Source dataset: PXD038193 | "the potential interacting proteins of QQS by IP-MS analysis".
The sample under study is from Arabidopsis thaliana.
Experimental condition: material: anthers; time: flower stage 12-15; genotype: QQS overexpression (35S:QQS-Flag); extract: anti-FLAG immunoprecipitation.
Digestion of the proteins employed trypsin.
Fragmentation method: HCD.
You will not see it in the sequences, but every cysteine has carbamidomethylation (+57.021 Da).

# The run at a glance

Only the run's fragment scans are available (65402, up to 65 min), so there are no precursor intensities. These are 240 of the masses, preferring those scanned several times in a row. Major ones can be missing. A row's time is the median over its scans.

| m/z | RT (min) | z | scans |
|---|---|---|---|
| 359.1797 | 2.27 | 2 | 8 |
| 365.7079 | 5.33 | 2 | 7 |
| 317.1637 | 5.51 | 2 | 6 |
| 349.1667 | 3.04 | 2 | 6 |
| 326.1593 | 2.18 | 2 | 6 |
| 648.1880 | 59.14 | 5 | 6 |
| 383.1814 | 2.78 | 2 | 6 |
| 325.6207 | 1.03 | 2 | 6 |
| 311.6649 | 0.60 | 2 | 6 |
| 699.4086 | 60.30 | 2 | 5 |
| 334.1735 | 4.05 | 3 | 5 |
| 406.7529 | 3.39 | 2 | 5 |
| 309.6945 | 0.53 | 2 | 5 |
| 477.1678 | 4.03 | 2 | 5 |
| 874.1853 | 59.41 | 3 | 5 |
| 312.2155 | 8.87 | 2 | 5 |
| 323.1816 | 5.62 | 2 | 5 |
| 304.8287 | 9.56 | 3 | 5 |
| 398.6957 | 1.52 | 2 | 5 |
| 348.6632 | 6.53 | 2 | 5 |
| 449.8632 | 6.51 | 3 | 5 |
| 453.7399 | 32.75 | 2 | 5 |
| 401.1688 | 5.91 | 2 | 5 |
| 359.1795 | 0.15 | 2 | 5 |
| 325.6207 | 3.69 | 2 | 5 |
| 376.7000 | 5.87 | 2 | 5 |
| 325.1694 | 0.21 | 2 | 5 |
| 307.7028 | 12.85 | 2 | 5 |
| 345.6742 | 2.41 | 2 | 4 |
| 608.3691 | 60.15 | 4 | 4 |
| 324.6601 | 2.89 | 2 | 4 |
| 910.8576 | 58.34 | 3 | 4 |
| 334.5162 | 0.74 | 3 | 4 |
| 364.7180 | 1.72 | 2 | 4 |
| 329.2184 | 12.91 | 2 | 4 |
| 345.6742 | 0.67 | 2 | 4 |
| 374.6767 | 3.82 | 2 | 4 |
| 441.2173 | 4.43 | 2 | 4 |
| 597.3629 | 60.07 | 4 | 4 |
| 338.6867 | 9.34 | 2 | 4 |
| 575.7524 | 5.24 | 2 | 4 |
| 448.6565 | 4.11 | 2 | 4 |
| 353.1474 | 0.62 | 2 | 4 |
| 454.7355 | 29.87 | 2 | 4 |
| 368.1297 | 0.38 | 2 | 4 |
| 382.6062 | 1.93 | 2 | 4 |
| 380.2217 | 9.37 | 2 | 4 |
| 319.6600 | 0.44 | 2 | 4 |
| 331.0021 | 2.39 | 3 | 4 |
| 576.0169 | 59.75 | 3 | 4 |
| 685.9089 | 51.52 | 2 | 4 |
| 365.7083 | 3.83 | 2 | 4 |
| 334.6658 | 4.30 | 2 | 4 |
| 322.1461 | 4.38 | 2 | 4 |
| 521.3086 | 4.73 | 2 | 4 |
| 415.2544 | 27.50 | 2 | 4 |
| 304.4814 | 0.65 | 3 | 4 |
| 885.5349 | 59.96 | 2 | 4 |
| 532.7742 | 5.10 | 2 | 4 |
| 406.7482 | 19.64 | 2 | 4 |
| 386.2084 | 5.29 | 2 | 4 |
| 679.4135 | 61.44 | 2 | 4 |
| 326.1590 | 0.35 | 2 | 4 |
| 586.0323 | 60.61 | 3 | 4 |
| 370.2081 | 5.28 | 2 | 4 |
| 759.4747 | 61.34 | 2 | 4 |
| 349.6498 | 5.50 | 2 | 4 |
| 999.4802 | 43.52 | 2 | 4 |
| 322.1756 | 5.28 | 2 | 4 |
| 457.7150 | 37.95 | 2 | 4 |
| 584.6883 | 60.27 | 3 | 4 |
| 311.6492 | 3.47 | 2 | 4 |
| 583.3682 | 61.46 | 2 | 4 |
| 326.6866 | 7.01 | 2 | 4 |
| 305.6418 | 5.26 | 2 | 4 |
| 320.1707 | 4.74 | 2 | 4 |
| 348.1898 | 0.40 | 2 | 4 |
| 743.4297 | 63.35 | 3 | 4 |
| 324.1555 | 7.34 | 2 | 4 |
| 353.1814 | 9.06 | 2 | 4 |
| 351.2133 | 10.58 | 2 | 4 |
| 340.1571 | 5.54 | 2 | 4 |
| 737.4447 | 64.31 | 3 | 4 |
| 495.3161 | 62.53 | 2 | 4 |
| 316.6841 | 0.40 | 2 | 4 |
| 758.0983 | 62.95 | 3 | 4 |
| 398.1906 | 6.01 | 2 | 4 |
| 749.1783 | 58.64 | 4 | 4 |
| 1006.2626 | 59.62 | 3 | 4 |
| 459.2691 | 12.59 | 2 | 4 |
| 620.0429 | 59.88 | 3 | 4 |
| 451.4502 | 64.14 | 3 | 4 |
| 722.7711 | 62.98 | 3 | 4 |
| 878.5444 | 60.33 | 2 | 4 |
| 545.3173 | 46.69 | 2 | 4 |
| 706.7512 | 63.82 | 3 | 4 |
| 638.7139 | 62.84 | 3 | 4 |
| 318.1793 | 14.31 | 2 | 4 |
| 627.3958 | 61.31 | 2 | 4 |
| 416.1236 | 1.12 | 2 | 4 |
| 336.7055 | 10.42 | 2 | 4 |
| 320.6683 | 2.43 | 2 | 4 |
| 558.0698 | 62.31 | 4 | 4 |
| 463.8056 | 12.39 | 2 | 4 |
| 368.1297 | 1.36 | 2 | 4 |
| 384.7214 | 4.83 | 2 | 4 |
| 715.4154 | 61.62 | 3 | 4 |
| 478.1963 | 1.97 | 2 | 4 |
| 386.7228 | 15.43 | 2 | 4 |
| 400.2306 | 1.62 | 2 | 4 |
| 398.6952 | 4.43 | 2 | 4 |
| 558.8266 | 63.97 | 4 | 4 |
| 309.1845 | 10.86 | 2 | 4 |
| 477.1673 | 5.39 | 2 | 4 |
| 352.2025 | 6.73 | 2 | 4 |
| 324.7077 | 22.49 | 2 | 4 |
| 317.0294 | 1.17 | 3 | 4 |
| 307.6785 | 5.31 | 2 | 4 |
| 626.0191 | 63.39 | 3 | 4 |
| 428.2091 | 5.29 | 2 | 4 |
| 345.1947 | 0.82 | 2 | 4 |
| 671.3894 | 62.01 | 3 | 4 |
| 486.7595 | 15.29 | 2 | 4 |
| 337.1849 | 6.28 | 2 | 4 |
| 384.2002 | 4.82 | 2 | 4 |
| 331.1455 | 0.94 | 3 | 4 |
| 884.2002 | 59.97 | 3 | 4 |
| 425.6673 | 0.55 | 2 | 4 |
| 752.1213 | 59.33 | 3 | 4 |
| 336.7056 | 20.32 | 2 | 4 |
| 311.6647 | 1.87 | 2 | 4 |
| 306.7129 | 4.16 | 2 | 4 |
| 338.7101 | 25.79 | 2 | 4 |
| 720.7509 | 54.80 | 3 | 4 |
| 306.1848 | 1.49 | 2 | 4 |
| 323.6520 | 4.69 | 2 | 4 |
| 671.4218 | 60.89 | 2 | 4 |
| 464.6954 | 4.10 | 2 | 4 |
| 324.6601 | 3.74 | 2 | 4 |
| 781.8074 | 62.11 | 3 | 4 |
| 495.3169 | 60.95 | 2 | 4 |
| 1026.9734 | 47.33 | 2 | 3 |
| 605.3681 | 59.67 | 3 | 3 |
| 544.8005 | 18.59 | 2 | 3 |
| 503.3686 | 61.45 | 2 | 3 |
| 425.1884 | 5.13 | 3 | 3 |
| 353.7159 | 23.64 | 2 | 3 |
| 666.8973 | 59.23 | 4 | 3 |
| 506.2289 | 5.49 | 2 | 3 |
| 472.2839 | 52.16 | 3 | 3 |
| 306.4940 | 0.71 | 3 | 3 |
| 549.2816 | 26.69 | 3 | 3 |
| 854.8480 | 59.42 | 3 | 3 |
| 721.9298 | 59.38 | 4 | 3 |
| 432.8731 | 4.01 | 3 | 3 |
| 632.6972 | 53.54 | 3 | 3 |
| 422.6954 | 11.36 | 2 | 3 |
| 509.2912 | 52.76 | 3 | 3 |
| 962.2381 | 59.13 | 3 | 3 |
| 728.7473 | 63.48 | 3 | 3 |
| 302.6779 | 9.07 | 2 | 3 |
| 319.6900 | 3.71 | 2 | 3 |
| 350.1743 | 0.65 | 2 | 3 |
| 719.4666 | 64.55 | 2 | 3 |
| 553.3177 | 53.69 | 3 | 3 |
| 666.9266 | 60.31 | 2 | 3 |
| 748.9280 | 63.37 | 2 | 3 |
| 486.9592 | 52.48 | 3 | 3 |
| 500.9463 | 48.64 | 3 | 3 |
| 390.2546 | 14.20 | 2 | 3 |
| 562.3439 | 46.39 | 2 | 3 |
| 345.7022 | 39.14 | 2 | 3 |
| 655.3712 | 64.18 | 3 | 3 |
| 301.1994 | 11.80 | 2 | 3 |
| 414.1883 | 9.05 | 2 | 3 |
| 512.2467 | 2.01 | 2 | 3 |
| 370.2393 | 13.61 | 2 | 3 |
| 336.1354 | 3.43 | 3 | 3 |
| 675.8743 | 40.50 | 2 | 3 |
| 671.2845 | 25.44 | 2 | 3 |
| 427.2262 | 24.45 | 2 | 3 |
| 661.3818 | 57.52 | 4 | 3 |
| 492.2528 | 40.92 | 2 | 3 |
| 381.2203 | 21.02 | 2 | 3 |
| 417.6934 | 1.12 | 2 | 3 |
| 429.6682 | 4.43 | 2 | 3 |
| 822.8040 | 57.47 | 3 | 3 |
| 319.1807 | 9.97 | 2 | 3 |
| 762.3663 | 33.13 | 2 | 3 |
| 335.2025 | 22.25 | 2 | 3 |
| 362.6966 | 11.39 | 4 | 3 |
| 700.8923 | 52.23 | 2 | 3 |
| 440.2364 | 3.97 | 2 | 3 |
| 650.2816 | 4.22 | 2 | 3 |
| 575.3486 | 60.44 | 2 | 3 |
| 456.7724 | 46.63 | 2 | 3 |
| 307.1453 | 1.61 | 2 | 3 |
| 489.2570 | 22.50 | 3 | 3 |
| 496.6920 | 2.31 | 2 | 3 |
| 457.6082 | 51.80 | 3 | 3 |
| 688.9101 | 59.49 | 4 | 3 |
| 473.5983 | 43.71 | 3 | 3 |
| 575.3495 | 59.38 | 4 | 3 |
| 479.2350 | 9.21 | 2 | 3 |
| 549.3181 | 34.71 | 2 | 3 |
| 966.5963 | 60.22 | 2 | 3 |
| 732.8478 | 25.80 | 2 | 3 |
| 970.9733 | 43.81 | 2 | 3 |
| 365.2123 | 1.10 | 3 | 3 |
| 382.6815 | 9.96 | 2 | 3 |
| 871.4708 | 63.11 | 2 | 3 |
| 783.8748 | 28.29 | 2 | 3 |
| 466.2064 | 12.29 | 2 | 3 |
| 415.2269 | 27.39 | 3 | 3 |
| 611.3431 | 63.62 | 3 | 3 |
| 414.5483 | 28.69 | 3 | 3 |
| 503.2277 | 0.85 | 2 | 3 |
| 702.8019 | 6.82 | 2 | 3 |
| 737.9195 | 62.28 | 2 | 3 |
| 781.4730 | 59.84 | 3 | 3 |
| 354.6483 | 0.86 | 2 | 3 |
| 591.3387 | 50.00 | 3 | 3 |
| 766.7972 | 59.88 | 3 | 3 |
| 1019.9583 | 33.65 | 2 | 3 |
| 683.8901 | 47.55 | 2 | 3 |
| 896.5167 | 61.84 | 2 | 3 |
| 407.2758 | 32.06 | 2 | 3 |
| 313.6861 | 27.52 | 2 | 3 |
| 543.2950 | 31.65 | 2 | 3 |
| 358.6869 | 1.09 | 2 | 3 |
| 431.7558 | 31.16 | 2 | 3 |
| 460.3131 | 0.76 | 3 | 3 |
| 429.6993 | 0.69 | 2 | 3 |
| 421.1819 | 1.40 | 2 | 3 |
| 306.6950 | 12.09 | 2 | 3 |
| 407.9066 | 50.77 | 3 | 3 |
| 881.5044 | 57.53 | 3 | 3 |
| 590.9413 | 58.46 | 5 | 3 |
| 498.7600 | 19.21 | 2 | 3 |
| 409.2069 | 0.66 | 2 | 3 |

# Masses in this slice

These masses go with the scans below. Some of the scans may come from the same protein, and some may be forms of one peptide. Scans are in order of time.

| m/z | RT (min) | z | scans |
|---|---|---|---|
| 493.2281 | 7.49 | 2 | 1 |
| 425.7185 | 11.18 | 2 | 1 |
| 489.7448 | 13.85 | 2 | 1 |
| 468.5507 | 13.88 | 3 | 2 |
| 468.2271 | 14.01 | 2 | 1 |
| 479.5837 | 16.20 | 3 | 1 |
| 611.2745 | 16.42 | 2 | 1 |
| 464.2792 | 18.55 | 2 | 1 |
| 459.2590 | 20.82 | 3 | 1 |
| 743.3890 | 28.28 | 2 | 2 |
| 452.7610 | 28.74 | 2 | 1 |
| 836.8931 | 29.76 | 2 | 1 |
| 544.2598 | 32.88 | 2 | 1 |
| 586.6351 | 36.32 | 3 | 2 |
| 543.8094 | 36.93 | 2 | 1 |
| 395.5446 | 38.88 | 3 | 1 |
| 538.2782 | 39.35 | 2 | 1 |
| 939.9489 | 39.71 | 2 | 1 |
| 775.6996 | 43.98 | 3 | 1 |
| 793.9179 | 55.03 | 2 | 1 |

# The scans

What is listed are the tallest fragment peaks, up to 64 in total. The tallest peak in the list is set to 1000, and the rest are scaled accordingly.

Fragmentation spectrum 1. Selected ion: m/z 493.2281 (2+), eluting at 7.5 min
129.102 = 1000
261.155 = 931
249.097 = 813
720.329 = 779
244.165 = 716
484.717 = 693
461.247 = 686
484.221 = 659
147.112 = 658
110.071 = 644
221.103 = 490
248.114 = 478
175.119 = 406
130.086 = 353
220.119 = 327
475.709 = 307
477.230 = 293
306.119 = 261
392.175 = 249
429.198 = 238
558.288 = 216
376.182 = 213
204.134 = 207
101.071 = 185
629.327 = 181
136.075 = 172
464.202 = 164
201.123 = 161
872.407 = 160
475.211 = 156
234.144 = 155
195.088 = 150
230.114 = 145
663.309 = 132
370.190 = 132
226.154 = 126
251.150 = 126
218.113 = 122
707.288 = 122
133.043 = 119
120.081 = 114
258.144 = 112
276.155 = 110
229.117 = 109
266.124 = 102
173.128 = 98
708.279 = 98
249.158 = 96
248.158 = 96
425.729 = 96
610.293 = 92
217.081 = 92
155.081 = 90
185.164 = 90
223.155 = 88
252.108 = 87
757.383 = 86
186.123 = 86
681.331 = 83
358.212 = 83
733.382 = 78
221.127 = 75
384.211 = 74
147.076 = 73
Proposed peptides:
* QHGWTDGGK (very high, 99%)
Source protein: Probable ADP-ribosylation factor GTPase-activating protein AGD8 (AGD8, Q8H100)
Labelled peaks: 147.112 y1, 204.134 y2, 261.155 y3, 376.182 y4, 477.230 y5, 663.309 y6, 720.329 y7, 429.198 y8 2+, 266.124 b2, 129.102 y1-H2O, 130.086 y1-NH3, 186.123 y2-H2O, 230.114 y5-H2O 2+, 248.114 b2-H2O, 249.097 b2-NH3, 306.119 b3-NH3, 707.288 b6-H2O, 708.279 b6-NH3, 101.071 a1, 484.221 parent-H2O 2+, 484.717 parent-NH3 2+, 195.088 HG internal, 217.081 TD internal, 110.071 imm. H

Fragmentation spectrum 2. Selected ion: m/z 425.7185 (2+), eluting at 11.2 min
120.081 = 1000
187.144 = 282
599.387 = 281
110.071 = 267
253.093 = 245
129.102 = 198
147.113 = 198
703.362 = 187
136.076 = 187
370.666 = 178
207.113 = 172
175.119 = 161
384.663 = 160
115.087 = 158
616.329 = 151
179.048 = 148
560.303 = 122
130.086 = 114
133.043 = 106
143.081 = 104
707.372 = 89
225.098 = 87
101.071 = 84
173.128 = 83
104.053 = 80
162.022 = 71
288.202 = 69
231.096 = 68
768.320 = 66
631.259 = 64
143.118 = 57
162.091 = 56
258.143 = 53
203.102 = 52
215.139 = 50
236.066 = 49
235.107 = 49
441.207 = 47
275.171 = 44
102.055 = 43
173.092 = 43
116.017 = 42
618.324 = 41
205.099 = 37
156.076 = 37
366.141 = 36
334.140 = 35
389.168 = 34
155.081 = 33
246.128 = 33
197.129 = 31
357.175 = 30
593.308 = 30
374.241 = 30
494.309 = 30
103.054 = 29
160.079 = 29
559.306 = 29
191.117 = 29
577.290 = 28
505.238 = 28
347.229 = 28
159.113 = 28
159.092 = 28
Proposed peptides:
* FSGPDTVK (high, 85%)
* anything else (very low, 15%)
Source protein: Putative transferase At4g12130, mitochondrial (At4g12130, Q8L733)
Labelled peaks: 147.113 y1, 347.229 y3, 559.306 y5, 616.329 y6, 703.362 y7, 235.107 b2, 129.102 y1-H2O, 130.086 y1-NH3, 207.113 a2, 120.081 imm. F

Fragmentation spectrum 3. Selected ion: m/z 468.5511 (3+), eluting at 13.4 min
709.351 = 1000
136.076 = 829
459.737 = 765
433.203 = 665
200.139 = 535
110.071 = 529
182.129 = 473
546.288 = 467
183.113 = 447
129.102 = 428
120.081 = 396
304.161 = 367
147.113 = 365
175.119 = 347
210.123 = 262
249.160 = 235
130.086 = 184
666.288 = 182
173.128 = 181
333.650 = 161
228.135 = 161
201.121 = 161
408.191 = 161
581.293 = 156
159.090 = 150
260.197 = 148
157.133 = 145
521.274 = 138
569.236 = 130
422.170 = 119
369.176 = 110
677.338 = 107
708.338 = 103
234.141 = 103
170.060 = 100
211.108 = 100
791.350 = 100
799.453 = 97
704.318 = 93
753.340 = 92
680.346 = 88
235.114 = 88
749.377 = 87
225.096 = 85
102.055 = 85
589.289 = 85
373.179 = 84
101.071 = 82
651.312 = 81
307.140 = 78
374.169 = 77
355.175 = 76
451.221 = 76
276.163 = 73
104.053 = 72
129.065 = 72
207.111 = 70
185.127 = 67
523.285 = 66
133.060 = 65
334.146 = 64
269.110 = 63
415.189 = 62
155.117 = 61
Proposed peptides:
* GQSHVAASPFCDK (high, 90%)
Source protein: Long chain acyl-CoA synthetase 5 (LACS5, Q9T009)
Labelled peaks: 147.113 y1, 422.170 y3, 569.236 y4, 666.288 y5, 333.650 y5 2+, 651.312 b7, 129.102 y1-H2O, 130.086 y1-NH3, 101.071 imm. Q, 110.071 imm. H, 120.081 imm. F

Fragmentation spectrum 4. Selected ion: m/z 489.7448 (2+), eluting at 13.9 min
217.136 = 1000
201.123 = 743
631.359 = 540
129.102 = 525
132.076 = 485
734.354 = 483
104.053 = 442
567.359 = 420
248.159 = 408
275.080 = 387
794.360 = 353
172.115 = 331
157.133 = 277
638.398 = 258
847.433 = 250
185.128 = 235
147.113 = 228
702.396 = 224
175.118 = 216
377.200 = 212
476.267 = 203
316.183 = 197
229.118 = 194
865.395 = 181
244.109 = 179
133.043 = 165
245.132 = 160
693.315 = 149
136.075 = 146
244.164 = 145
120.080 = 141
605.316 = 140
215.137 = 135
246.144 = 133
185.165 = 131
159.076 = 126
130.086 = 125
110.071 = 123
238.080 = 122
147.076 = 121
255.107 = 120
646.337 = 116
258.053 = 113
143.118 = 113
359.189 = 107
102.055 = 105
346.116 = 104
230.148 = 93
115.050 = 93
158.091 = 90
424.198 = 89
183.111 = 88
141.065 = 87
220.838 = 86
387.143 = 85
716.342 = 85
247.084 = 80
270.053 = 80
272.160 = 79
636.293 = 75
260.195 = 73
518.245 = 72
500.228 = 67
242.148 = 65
Proposed peptides:
* MLEEVETK (very high, 99%)
Source protein: Beta-myrcene/(E)-beta-ocimene synthase 2, chloroplastic (TPS24, Q9LRZ6)
Labelled peaks: 147.113 y1, 248.159 y2, 377.200 y3, 476.267 y4, 605.316 y5, 734.354 y6, 847.433 y7, 245.132 b2, 129.102 y1-H2O, 130.086 y1-NH3, 230.148 y2-H2O, 359.189 y3-H2O, 716.342 y6-H2O, 217.136 a2, 102.055 imm. E, 104.053 imm. M

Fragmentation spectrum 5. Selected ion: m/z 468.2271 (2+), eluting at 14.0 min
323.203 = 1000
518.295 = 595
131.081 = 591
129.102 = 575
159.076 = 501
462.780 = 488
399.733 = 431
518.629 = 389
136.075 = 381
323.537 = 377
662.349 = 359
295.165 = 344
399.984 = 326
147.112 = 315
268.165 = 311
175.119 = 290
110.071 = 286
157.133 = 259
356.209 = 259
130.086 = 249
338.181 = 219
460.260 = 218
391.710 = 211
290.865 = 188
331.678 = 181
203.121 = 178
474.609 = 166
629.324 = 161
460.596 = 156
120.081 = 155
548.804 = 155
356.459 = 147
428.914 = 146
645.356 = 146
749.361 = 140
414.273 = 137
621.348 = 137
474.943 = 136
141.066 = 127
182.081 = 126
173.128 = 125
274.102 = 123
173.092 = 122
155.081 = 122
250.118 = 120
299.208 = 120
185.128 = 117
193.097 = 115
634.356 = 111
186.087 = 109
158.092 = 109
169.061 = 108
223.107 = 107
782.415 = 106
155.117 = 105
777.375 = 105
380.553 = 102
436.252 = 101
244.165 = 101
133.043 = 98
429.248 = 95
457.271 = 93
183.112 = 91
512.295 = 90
Proposed peptides:
* SADPEAFAK (high, 95%)
Source protein: Chlorophyll a-b binding protein 3, chloroplastic (LHCB3, Q9S7M0)
Labelled peaks: 147.112 y1, 436.252 y4, 662.349 y6, 331.678 y6 2+, 777.375 y7, 159.076 b2, 274.102 b3, 129.102 y1-H2O, 130.086 y1-NH3, 141.066 b2-H2O, 131.081 a2, 120.081 imm. F

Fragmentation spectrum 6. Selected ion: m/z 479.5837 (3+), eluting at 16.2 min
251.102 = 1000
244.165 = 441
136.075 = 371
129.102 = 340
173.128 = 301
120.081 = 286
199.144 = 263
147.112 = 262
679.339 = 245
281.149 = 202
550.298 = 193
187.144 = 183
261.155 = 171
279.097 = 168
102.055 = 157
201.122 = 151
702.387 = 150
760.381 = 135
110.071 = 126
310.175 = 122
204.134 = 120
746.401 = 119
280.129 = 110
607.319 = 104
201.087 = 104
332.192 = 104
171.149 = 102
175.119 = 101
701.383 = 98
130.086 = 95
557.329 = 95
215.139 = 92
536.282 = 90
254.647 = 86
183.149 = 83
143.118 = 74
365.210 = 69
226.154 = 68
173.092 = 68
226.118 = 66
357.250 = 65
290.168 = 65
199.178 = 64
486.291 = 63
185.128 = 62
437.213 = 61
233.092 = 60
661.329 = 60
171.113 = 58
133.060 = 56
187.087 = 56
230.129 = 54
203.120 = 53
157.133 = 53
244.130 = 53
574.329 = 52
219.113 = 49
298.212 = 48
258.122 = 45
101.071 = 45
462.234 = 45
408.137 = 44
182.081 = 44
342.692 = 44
Proposed peptides:
* LEHGVAEGSAEIPK (very high, 99%)
Source protein: Putative transferase At4g12130, mitochondrial (At4g12130, Q8L733)
Labelled peaks: 147.112 y1, 244.165 y2, 357.250 y3, 486.291 y4, 557.329 y5, 701.383 y7, 437.213 b4, 219.113 b4 2+, 536.282 b5, 607.319 b6, 129.102 y1-H2O, 130.086 y1-NH3, 226.154 y2-H2O, 215.139 a2, 102.055 imm. E, 110.071 imm. H

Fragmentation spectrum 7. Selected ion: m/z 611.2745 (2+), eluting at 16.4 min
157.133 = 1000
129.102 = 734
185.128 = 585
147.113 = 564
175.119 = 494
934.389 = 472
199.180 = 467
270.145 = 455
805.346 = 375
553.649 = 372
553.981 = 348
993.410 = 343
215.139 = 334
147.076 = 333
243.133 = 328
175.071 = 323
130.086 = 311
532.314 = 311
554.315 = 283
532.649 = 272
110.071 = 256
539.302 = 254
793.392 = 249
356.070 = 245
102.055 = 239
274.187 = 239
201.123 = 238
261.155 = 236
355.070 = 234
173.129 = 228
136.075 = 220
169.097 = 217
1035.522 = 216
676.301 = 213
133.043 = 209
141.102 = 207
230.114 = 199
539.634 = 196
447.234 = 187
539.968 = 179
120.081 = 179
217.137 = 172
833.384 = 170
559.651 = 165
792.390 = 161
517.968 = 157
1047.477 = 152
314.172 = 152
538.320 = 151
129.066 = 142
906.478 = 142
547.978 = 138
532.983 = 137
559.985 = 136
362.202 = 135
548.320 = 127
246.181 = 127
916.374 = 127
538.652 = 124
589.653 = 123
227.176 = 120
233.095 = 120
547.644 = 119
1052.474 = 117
Proposed peptides:
* SSLEENDWNK (very high, 99%)
Source protein: F13K23.5 protein (F13K23.5, Q9LPW9)
Labelled peaks: 147.113 y1, 261.155 y2, 447.234 y3, 676.301 y5, 805.346 y6, 934.389 y7, 1047.477 y8, 175.071 b2, 129.102 y1-H2O, 130.086 y1-NH3, 916.374 y7-H2O, 270.145 b3-H2O, 147.076 a2, 102.055 imm. E

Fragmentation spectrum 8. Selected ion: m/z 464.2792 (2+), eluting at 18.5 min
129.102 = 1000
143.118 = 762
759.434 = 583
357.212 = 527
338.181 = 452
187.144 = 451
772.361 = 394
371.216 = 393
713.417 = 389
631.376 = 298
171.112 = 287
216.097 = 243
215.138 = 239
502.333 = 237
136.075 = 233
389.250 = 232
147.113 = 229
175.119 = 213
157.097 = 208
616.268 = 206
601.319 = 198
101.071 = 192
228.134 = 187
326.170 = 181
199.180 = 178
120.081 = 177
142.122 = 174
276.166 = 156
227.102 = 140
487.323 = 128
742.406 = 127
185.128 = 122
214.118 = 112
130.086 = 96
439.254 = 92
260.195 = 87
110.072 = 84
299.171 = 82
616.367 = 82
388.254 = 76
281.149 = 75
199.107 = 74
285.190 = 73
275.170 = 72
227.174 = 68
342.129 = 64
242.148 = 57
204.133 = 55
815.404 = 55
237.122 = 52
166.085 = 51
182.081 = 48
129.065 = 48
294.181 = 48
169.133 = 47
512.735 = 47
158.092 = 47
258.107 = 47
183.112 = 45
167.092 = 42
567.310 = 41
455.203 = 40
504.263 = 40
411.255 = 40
Proposed peptides:
* ITPEVLQK (very high, 99%)
Source protein: Chlorophyll a-b binding protein 3, chloroplastic (LHCB3, Q9S7M0)
Labelled peaks: 147.113 y1, 275.170 y2, 388.254 y3, 487.323 y4, 616.367 y5, 713.417 y6, 357.212 y6 2+, 215.138 b2, 129.102 y1-H2O, 130.086 y1-NH3, 294.181 b3-H2O, 187.144 a2, 326.170 PEV internal, 439.254 PEVL internal, 567.310 PEVLQ internal, 101.071 imm. Q

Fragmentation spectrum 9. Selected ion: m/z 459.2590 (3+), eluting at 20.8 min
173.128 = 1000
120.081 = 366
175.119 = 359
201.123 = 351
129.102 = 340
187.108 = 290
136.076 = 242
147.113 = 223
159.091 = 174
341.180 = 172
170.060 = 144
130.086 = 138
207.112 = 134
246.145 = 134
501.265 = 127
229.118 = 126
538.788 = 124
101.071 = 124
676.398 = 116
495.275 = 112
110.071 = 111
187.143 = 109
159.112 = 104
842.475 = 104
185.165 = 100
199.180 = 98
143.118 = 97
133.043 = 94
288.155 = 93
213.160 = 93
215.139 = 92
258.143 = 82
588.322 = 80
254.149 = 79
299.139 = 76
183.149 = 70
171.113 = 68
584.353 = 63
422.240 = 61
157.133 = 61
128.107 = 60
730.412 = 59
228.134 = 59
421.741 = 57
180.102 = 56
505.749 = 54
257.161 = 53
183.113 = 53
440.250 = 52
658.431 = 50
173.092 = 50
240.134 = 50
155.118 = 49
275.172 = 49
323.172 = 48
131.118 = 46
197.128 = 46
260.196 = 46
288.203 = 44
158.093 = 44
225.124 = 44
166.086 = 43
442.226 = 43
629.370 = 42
Proposed peptides:
* TVVSFGGVKPEQK (very high, 99%)
Source protein: Long chain acyl-CoA synthetase 5 (LACS5, Q9T009)
Labelled peaks: 147.113 y1, 275.172 y2, 501.265 y4, 629.370 y5, 842.475 y8, 421.741 y8 2+, 495.275 y9 2+, 538.788 y10 2+, 588.322 y11 2+, 201.123 b2, 129.102 y1-H2O, 130.086 y1-NH3, 257.161 y2-H2O, 258.143 y2-NH3, 183.113 b2-H2O, 173.128 a2, 101.071 imm. Q, 120.081 imm. F, 422.240 y8 2+ isotope

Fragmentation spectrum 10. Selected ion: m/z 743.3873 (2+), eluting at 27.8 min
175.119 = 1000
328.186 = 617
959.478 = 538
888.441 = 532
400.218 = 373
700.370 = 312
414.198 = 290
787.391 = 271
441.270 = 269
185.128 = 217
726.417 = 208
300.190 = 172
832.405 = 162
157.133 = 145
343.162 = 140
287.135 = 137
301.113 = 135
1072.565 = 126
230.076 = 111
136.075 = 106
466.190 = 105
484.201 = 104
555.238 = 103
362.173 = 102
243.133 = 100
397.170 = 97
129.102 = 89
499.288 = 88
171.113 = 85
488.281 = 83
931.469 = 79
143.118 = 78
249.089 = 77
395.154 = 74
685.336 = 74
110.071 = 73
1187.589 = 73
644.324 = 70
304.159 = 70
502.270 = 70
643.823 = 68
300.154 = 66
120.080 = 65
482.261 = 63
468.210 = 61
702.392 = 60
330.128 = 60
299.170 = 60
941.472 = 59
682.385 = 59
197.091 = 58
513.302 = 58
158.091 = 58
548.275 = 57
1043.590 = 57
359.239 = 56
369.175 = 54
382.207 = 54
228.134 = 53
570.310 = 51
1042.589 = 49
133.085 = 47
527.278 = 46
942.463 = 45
Proposed peptides:
* LANDLATSPDELAR (high, 90%)
Source protein: Beta-myrcene/(E)-beta-ocimene synthase 2, chloroplastic (TPS24, Q9LRZ6)
Labelled peaks: 175.119 y1, 359.239 y3, 488.281 y4, 787.391 y7, 888.441 y8, 959.478 y9, 1072.565 y10, 1187.589 y11, 185.128 b2, 299.170 b3, 414.198 b4, 527.278 b5, 158.091 y1-NH3, 941.472 y9-H2O, 397.170 b4-NH3, 157.133 a2, 499.288 a5, 230.076 ND internal, 243.133 EL internal, 300.154 DLA internal, 301.113 AND internal, 343.162 NDL internal

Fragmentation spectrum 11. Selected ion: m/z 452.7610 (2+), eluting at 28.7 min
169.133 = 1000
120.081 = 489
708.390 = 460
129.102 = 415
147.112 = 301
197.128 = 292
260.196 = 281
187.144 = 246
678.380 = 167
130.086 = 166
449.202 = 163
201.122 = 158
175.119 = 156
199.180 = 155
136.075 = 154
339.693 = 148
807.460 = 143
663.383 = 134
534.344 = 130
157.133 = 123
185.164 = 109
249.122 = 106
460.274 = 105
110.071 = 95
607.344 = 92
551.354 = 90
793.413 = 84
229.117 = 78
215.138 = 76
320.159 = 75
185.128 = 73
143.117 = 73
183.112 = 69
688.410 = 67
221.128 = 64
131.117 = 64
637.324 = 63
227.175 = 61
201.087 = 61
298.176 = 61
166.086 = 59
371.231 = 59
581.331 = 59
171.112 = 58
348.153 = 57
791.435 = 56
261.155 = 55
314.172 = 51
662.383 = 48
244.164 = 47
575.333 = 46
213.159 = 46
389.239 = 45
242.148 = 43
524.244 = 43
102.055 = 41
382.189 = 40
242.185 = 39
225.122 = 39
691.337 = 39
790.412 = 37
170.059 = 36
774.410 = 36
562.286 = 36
Proposed peptides:
* PVTFAELK (very high, 99%)
Source protein: Chlorophyll a-b binding protein 3, chloroplastic (LHCB3, Q9S7M0)
Labelled peaks: 147.112 y1, 260.196 y2, 389.239 y3, 460.274 y4, 607.344 y5, 708.390 y6, 807.460 y7, 197.128 b2, 298.176 b3, 129.102 y1-H2O, 130.086 y1-NH3, 242.185 y2-H2O, 371.231 y3-H2O, 169.133 a2, 183.112 VT-H2O internal, 201.087 AE internal, 201.122 VT internal, 221.128 TF-CO internal, 249.122 TF internal, 314.172 AEL internal, 320.159 TFA internal, 348.153 FAE internal, 449.202 TFAE internal, 102.055 imm. E, 120.081 imm. F

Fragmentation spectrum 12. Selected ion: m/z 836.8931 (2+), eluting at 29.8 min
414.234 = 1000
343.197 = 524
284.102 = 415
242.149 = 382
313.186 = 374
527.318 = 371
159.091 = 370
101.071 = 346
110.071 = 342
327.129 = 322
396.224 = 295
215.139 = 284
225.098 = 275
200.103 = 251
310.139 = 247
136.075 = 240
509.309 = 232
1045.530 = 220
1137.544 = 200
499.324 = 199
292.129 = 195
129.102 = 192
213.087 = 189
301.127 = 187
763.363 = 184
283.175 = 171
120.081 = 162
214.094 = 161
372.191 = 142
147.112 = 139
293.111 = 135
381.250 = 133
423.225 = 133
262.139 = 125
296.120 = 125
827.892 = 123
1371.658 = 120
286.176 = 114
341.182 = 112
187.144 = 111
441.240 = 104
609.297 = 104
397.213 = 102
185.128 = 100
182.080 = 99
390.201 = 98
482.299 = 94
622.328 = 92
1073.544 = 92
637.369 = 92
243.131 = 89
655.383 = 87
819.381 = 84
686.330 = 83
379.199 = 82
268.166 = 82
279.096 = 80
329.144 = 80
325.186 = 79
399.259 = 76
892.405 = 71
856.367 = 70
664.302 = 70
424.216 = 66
Proposed peptides:
* HSSVEQIDICEIDK (high, 90%)
Source protein: Spermidine synthase 2 (SPDSYN2, O48661)
Labelled peaks: 147.112 y1, 262.139 y2, 664.302 y5, 892.405 y7, 225.098 b2, 129.102 y1-H2O, 763.363 b7-H2O, 827.892 parent-H2O 2+, 101.071 imm. Q, 110.071 imm. H

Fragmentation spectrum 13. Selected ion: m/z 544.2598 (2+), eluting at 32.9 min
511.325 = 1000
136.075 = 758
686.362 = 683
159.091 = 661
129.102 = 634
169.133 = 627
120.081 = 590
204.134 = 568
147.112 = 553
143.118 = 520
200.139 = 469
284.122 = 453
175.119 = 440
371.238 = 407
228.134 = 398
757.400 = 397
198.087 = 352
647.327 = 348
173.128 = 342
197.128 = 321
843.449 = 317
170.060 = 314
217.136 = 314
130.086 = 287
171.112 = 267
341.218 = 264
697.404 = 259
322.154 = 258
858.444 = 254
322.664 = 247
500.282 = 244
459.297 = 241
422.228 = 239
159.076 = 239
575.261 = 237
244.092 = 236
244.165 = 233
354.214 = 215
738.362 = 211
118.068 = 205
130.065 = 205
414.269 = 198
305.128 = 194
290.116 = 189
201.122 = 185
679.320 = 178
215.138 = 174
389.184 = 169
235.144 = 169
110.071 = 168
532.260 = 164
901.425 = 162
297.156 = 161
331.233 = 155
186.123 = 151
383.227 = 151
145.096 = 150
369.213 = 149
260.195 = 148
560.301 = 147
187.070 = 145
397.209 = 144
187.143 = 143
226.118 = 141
Proposed peptides:
* WYIDAYEK (high, 90%)
Source protein: Beta-myrcene/(E)-beta-ocimene synthase 2, chloroplastic (TPS24, Q9LRZ6) (or a close relative)
Labelled peaks: 147.112 y1, 738.362 y6, 901.425 y7, 129.102 y1-H2O, 130.086 y1-NH3, 322.154 a2, 136.075 imm. Y, 159.091 imm. W

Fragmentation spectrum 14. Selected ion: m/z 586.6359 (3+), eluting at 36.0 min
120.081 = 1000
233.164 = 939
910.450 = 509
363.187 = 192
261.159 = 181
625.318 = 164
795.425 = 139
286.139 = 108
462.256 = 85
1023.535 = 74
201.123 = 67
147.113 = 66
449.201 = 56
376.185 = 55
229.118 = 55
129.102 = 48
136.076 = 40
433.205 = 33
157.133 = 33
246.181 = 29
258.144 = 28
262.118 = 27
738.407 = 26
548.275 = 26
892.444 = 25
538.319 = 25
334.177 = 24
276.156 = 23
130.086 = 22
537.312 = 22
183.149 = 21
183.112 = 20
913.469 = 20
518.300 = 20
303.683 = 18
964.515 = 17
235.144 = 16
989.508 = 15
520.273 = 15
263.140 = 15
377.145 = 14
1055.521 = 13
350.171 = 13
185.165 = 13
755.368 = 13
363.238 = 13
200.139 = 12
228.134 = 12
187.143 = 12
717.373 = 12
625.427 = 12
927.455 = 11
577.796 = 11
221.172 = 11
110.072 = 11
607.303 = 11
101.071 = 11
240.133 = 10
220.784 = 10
Proposed peptides:
* IDFNIVQTAHQEDVK at M+1 (high, 95%)
Source protein: Beta-myrcene/(E)-beta-ocimene synthase 2, chloroplastic (TPS24, Q9LRZ6)
Labelled peaks: 147.113 y1, 246.181 y2, 755.368 y6, 927.455 y8, 1055.521 y9, 577.796 y10 2+, 229.118 b2, 376.185 b3, 129.102 y1-H2O, 130.086 y1-NH3, 913.469 b8-H2O, 625.318 b11-H2O 2+, 201.123 a2, 377.145 DFN internal, 101.071 imm. Q, 110.072 imm. H, 120.081 imm. F

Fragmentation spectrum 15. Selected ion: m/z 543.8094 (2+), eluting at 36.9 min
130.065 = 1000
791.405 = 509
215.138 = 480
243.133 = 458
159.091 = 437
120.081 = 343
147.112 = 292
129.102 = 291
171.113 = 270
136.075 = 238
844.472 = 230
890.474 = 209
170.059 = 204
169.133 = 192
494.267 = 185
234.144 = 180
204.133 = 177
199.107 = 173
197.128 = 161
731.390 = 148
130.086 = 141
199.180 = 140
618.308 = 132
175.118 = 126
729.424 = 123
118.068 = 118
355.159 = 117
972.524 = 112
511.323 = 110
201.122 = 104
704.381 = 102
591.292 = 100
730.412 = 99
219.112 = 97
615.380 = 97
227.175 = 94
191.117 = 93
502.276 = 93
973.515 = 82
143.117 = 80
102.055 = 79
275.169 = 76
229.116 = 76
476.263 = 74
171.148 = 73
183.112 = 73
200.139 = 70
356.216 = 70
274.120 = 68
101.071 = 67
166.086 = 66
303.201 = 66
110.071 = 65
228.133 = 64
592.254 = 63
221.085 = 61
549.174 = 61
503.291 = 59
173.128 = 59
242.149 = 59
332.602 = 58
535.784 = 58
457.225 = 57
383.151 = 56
Proposed peptides:
* LELIDDLQK (high, 90%)
Source protein: Beta-myrcene/(E)-beta-ocimene synthase 2, chloroplastic (TPS24, Q9LRZ6) (or a close relative)
Labelled peaks: 147.112 y1, 275.169 y2, 618.308 y5, 731.390 y6, 844.472 y7, 973.515 y8, 243.133 b2, 356.216 b3, 129.102 y1-H2O, 130.086 y1-NH3, 215.138 a2, 457.225 LIDD internal, 101.071 imm. Q, 102.055 imm. E
Likely co-fragmented peptide: TPVSLDMLGR [z=2] - 175.118 y1, 199.107 b2, 476.263 y4, 591.292 y5, 791.405 y7, 890.474 y8

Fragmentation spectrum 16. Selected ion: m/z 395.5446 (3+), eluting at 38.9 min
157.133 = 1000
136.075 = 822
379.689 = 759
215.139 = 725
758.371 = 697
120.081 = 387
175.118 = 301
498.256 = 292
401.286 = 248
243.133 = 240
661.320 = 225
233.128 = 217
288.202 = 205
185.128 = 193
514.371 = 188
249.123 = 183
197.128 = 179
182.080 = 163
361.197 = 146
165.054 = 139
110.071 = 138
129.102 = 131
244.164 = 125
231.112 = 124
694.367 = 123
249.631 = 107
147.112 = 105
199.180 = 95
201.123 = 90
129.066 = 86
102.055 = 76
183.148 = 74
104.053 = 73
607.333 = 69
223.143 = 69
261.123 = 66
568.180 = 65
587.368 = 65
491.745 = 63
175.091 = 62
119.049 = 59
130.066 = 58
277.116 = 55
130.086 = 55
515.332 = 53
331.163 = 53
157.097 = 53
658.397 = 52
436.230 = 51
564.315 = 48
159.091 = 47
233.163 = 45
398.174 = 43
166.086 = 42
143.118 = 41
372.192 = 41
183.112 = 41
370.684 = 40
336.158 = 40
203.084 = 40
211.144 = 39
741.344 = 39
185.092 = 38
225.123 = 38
Proposed peptides:
* ALEIPYHWR (very high, 99%)
Source protein: Beta-myrcene/(E)-beta-ocimene synthase 2, chloroplastic (TPS24, Q9LRZ6)
Labelled peaks: 175.118 y1, 361.197 y2, 498.256 y3, 249.631 y3 2+, 661.320 y4, 331.163 y4 2+, 758.371 y5, 379.689 y5 2+, 436.230 y6 2+, 185.128 b2, 741.344 y5-NH3, 491.745 y7-H2O 2+, 157.133 a2, 183.148 IP-CO internal, 211.144 IP internal, 215.139 LE-CO internal, 225.123 LE-H2O internal, 233.128 PY-CO internal, 243.133 LE internal, 261.123 PY internal, 102.055 imm. E, 110.071 imm. H, 136.075 imm. Y, 159.091 imm. W

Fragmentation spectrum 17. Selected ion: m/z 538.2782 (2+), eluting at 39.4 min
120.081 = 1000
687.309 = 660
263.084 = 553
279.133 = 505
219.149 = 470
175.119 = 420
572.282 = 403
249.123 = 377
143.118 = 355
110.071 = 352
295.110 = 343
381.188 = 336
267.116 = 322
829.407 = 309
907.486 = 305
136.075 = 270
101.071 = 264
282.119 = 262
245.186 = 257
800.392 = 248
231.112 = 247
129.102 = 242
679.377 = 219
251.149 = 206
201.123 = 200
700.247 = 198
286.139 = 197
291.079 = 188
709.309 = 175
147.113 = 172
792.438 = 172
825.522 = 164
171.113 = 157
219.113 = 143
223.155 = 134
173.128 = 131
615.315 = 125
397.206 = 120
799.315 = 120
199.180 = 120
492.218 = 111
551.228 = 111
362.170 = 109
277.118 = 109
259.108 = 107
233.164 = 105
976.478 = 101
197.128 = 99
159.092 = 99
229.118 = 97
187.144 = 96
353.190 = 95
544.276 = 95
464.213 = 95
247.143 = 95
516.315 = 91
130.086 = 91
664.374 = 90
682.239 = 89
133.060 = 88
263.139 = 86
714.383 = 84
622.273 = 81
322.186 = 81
Proposed peptides:
* VFDVAFSYK (very high, 99%)
Source protein: Long chain acyl-CoA synthetase 5 (LACS5, Q9T009)
Labelled peaks: 147.113 y1, 397.206 y3, 544.276 y4, 615.315 y5, 714.383 y6, 829.407 y7, 976.478 y8, 247.143 b2, 362.170 b3, 129.102 y1-H2O, 130.086 y1-NH3, 219.149 a2, 286.139 DVA internal, 120.081 imm. F, 136.075 imm. Y

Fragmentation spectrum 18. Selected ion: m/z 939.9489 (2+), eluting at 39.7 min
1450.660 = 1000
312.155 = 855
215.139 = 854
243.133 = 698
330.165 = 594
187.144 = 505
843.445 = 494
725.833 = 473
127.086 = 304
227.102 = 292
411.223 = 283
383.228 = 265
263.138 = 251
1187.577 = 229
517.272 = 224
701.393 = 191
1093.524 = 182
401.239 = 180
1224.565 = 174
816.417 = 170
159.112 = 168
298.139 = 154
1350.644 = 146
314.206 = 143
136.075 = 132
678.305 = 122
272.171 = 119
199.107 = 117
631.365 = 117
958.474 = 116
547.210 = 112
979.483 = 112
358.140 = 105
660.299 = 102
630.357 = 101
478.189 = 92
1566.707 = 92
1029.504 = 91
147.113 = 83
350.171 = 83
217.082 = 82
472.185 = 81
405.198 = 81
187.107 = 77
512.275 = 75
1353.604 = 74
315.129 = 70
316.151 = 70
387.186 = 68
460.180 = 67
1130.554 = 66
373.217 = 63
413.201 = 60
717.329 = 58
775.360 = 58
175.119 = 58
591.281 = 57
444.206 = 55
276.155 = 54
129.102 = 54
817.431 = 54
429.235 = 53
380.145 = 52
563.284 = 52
Proposed peptides:
* LESVPEMNYDALGSTPR (very high, 99%)
Source protein: Long chain acyl-CoA synthetase 5 (LACS5, Q9T009)
Labelled peaks: 175.119 y1, 272.171 y2, 373.217 y3, 517.272 y5, 630.357 y6, 701.393 y7, 816.417 y8, 979.483 y9, 1093.524 y10, 1224.565 y11, 1353.604 y12, 1450.660 y13, 725.833 y13 2+, 243.133 b2, 330.165 b3, 429.235 b4, 312.155 b3-H2O, 411.223 b4-H2O, 215.139 a2, 401.239 a4, 159.112 SV-CO internal, 187.107 SV internal, 199.107 TP internal, 217.082 ES internal, 227.102 PE internal, 298.139 ESV-H2O internal, 316.151 ESV internal, 358.140 PEM internal, 413.201 ESVP internal, 472.185 PEMN internal, 136.075 imm. Y

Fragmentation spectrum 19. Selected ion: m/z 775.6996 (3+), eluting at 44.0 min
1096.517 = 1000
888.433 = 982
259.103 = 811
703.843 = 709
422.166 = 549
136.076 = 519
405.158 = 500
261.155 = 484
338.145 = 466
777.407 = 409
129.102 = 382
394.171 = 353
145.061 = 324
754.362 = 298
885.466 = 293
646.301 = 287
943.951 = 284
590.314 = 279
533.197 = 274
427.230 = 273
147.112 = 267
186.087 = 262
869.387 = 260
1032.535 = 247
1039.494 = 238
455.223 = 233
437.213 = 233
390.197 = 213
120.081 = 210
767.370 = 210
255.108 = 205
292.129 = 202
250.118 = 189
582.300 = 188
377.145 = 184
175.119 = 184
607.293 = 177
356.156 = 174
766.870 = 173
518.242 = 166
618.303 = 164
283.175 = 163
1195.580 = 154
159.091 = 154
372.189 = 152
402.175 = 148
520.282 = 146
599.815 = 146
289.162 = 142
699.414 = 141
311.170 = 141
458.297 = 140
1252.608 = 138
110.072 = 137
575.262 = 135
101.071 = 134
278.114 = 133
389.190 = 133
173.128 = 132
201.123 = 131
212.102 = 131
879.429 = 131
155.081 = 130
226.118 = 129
Proposed peptides:
* SGNYQPSSWDHSYLLSIENK (high, 90%)
Source protein: Beta-myrcene/(E)-beta-ocimene synthase 2, chloroplastic (TPS24, Q9LRZ6)
Labelled peaks: 147.112 y1, 261.155 y2, 390.197 y3, 590.314 y5, 888.433 y15 2+, 145.061 b2, 259.103 b3, 422.166 b4, 129.102 y1-H2O, 372.189 y3-H2O, 879.429 y15-H2O 2+, 943.951 y16-NH3 2+, 533.197 b5-NH3, 394.171 a4, 101.071 imm. Q, 110.072 imm. H, 136.076 imm. Y, 159.091 imm. W
Likely co-fragmented peptide: SGPGGVGGLDFGNFGGR [z=2] - 175.119 y1, 289.162 y3, 356.156 b5, 455.223 b6, 607.293 y6, 754.362 y7, 869.387 y8, 1039.494 y10, 1096.517 y11, 1195.580 y12, 1252.608 y13

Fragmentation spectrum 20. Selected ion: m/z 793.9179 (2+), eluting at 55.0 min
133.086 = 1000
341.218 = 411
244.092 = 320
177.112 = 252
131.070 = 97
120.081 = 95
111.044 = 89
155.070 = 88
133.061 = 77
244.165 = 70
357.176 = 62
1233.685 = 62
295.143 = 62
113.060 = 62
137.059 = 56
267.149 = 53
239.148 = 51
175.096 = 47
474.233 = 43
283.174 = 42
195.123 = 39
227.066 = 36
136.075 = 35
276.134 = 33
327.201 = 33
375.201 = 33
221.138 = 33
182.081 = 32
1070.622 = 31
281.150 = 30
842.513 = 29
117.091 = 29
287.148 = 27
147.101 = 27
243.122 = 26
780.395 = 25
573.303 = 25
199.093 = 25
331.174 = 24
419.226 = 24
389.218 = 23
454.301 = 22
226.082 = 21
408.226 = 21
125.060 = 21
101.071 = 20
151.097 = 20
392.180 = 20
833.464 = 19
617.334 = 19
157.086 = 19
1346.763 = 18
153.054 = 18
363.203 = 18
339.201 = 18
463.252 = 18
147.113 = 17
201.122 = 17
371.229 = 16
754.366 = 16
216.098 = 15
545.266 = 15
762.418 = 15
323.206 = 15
Proposed peptides:
* FFLSPGLAPTFQVY (moderate, 75%)
* anything else (very low, 25%)
Source protein: F13K23.5 protein (F13K23.5, Q9LPW9), if the peptide is right
Labelled peaks: 182.081 y1, 281.150 y2, 754.366 y6, 295.143 b2, 408.226 b3, 762.418 b7, 833.464 b8, 392.180 y3-NH3, 267.149 a2, 101.071 imm. Q, 120.081 imm. F, 136.075 imm. Y

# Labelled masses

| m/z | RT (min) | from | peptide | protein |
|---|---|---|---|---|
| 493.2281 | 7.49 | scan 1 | QHGWTDGGK | AGD8 |
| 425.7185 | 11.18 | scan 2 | FSGPDTVK | At4g12130 |
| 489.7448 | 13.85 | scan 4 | MLEEVETK | TPS24 |
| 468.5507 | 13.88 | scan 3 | GQSHVAASPFCDK | LACS5 |
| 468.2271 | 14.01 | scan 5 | SADPEAFAK | LHCB3 |
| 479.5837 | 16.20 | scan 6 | LEHGVAEGSAEIPK | At4g12130 |
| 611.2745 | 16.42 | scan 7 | SSLEENDWNK | F13K23.5 |
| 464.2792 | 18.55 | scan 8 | ITPEVLQK | LHCB3 |
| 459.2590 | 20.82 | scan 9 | TVVSFGGVKPEQK | LACS5 |
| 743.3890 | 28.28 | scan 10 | LANDLATSPDELAR | TPS24 |
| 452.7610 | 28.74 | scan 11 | PVTFAELK | LHCB3 |
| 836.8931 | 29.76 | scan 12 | HSSVEQIDICEIDK | SPDSYN2 |
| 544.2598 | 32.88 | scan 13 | WYIDAYEK | TPS24 (or a close relative) |
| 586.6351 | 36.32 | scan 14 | IDFNIVQTAHQEDVK at M+1 | TPS24 |
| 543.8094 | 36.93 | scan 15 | LELIDDLQK | TPS24 (or a close relative) |
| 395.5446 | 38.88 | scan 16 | ALEIPYHWR | TPS24 |
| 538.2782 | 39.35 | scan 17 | VFDVAFSYK | LACS5 |
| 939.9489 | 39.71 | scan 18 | LESVPEMNYDALGSTPR | LACS5 |
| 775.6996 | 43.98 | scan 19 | SGNYQPSSWDHSYLLSIENK | TPS24 |
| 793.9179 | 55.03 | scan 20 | FFLSPGLAPTFQVY (uncertain) | F13K23.5, if the peptide is right |

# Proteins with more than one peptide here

- Scans 2 and 6: 2 peptides of Putative transferase At4g12130, mitochondrial (At4g12130, Q8L733). These scans cover residues 43-50 and 246-259 of its 393 residues.
- Scans 3, 9, 17 and 18: 4 peptides of Long chain acyl-CoA synthetase 5 (LACS5, Q9T009). These scans cover residues 178-190, 347-355, 362-374 and 452-468 of its 666 residues.
- Scans 4, 10, 13, 14, 15, 16 and 19: 7 peptides of Beta-myrcene/(E)-beta-ocimene synthase 2, chloroplastic (TPS24, Q9LRZ6). These scans cover residues 49-68, 88-95, 101-109, 237-245, 253-260, 274-288 and 487-500 of its 598 residues. 2 of the peptides could also come from a close relative.
- Scans 5, 8 and 11: 3 peptides of Chlorophyll a-b binding protein 3, chloroplastic (LHCB3, Q9S7M0). These scans cover residues 83-91, 111-118 and 203-210 of its 265 residues.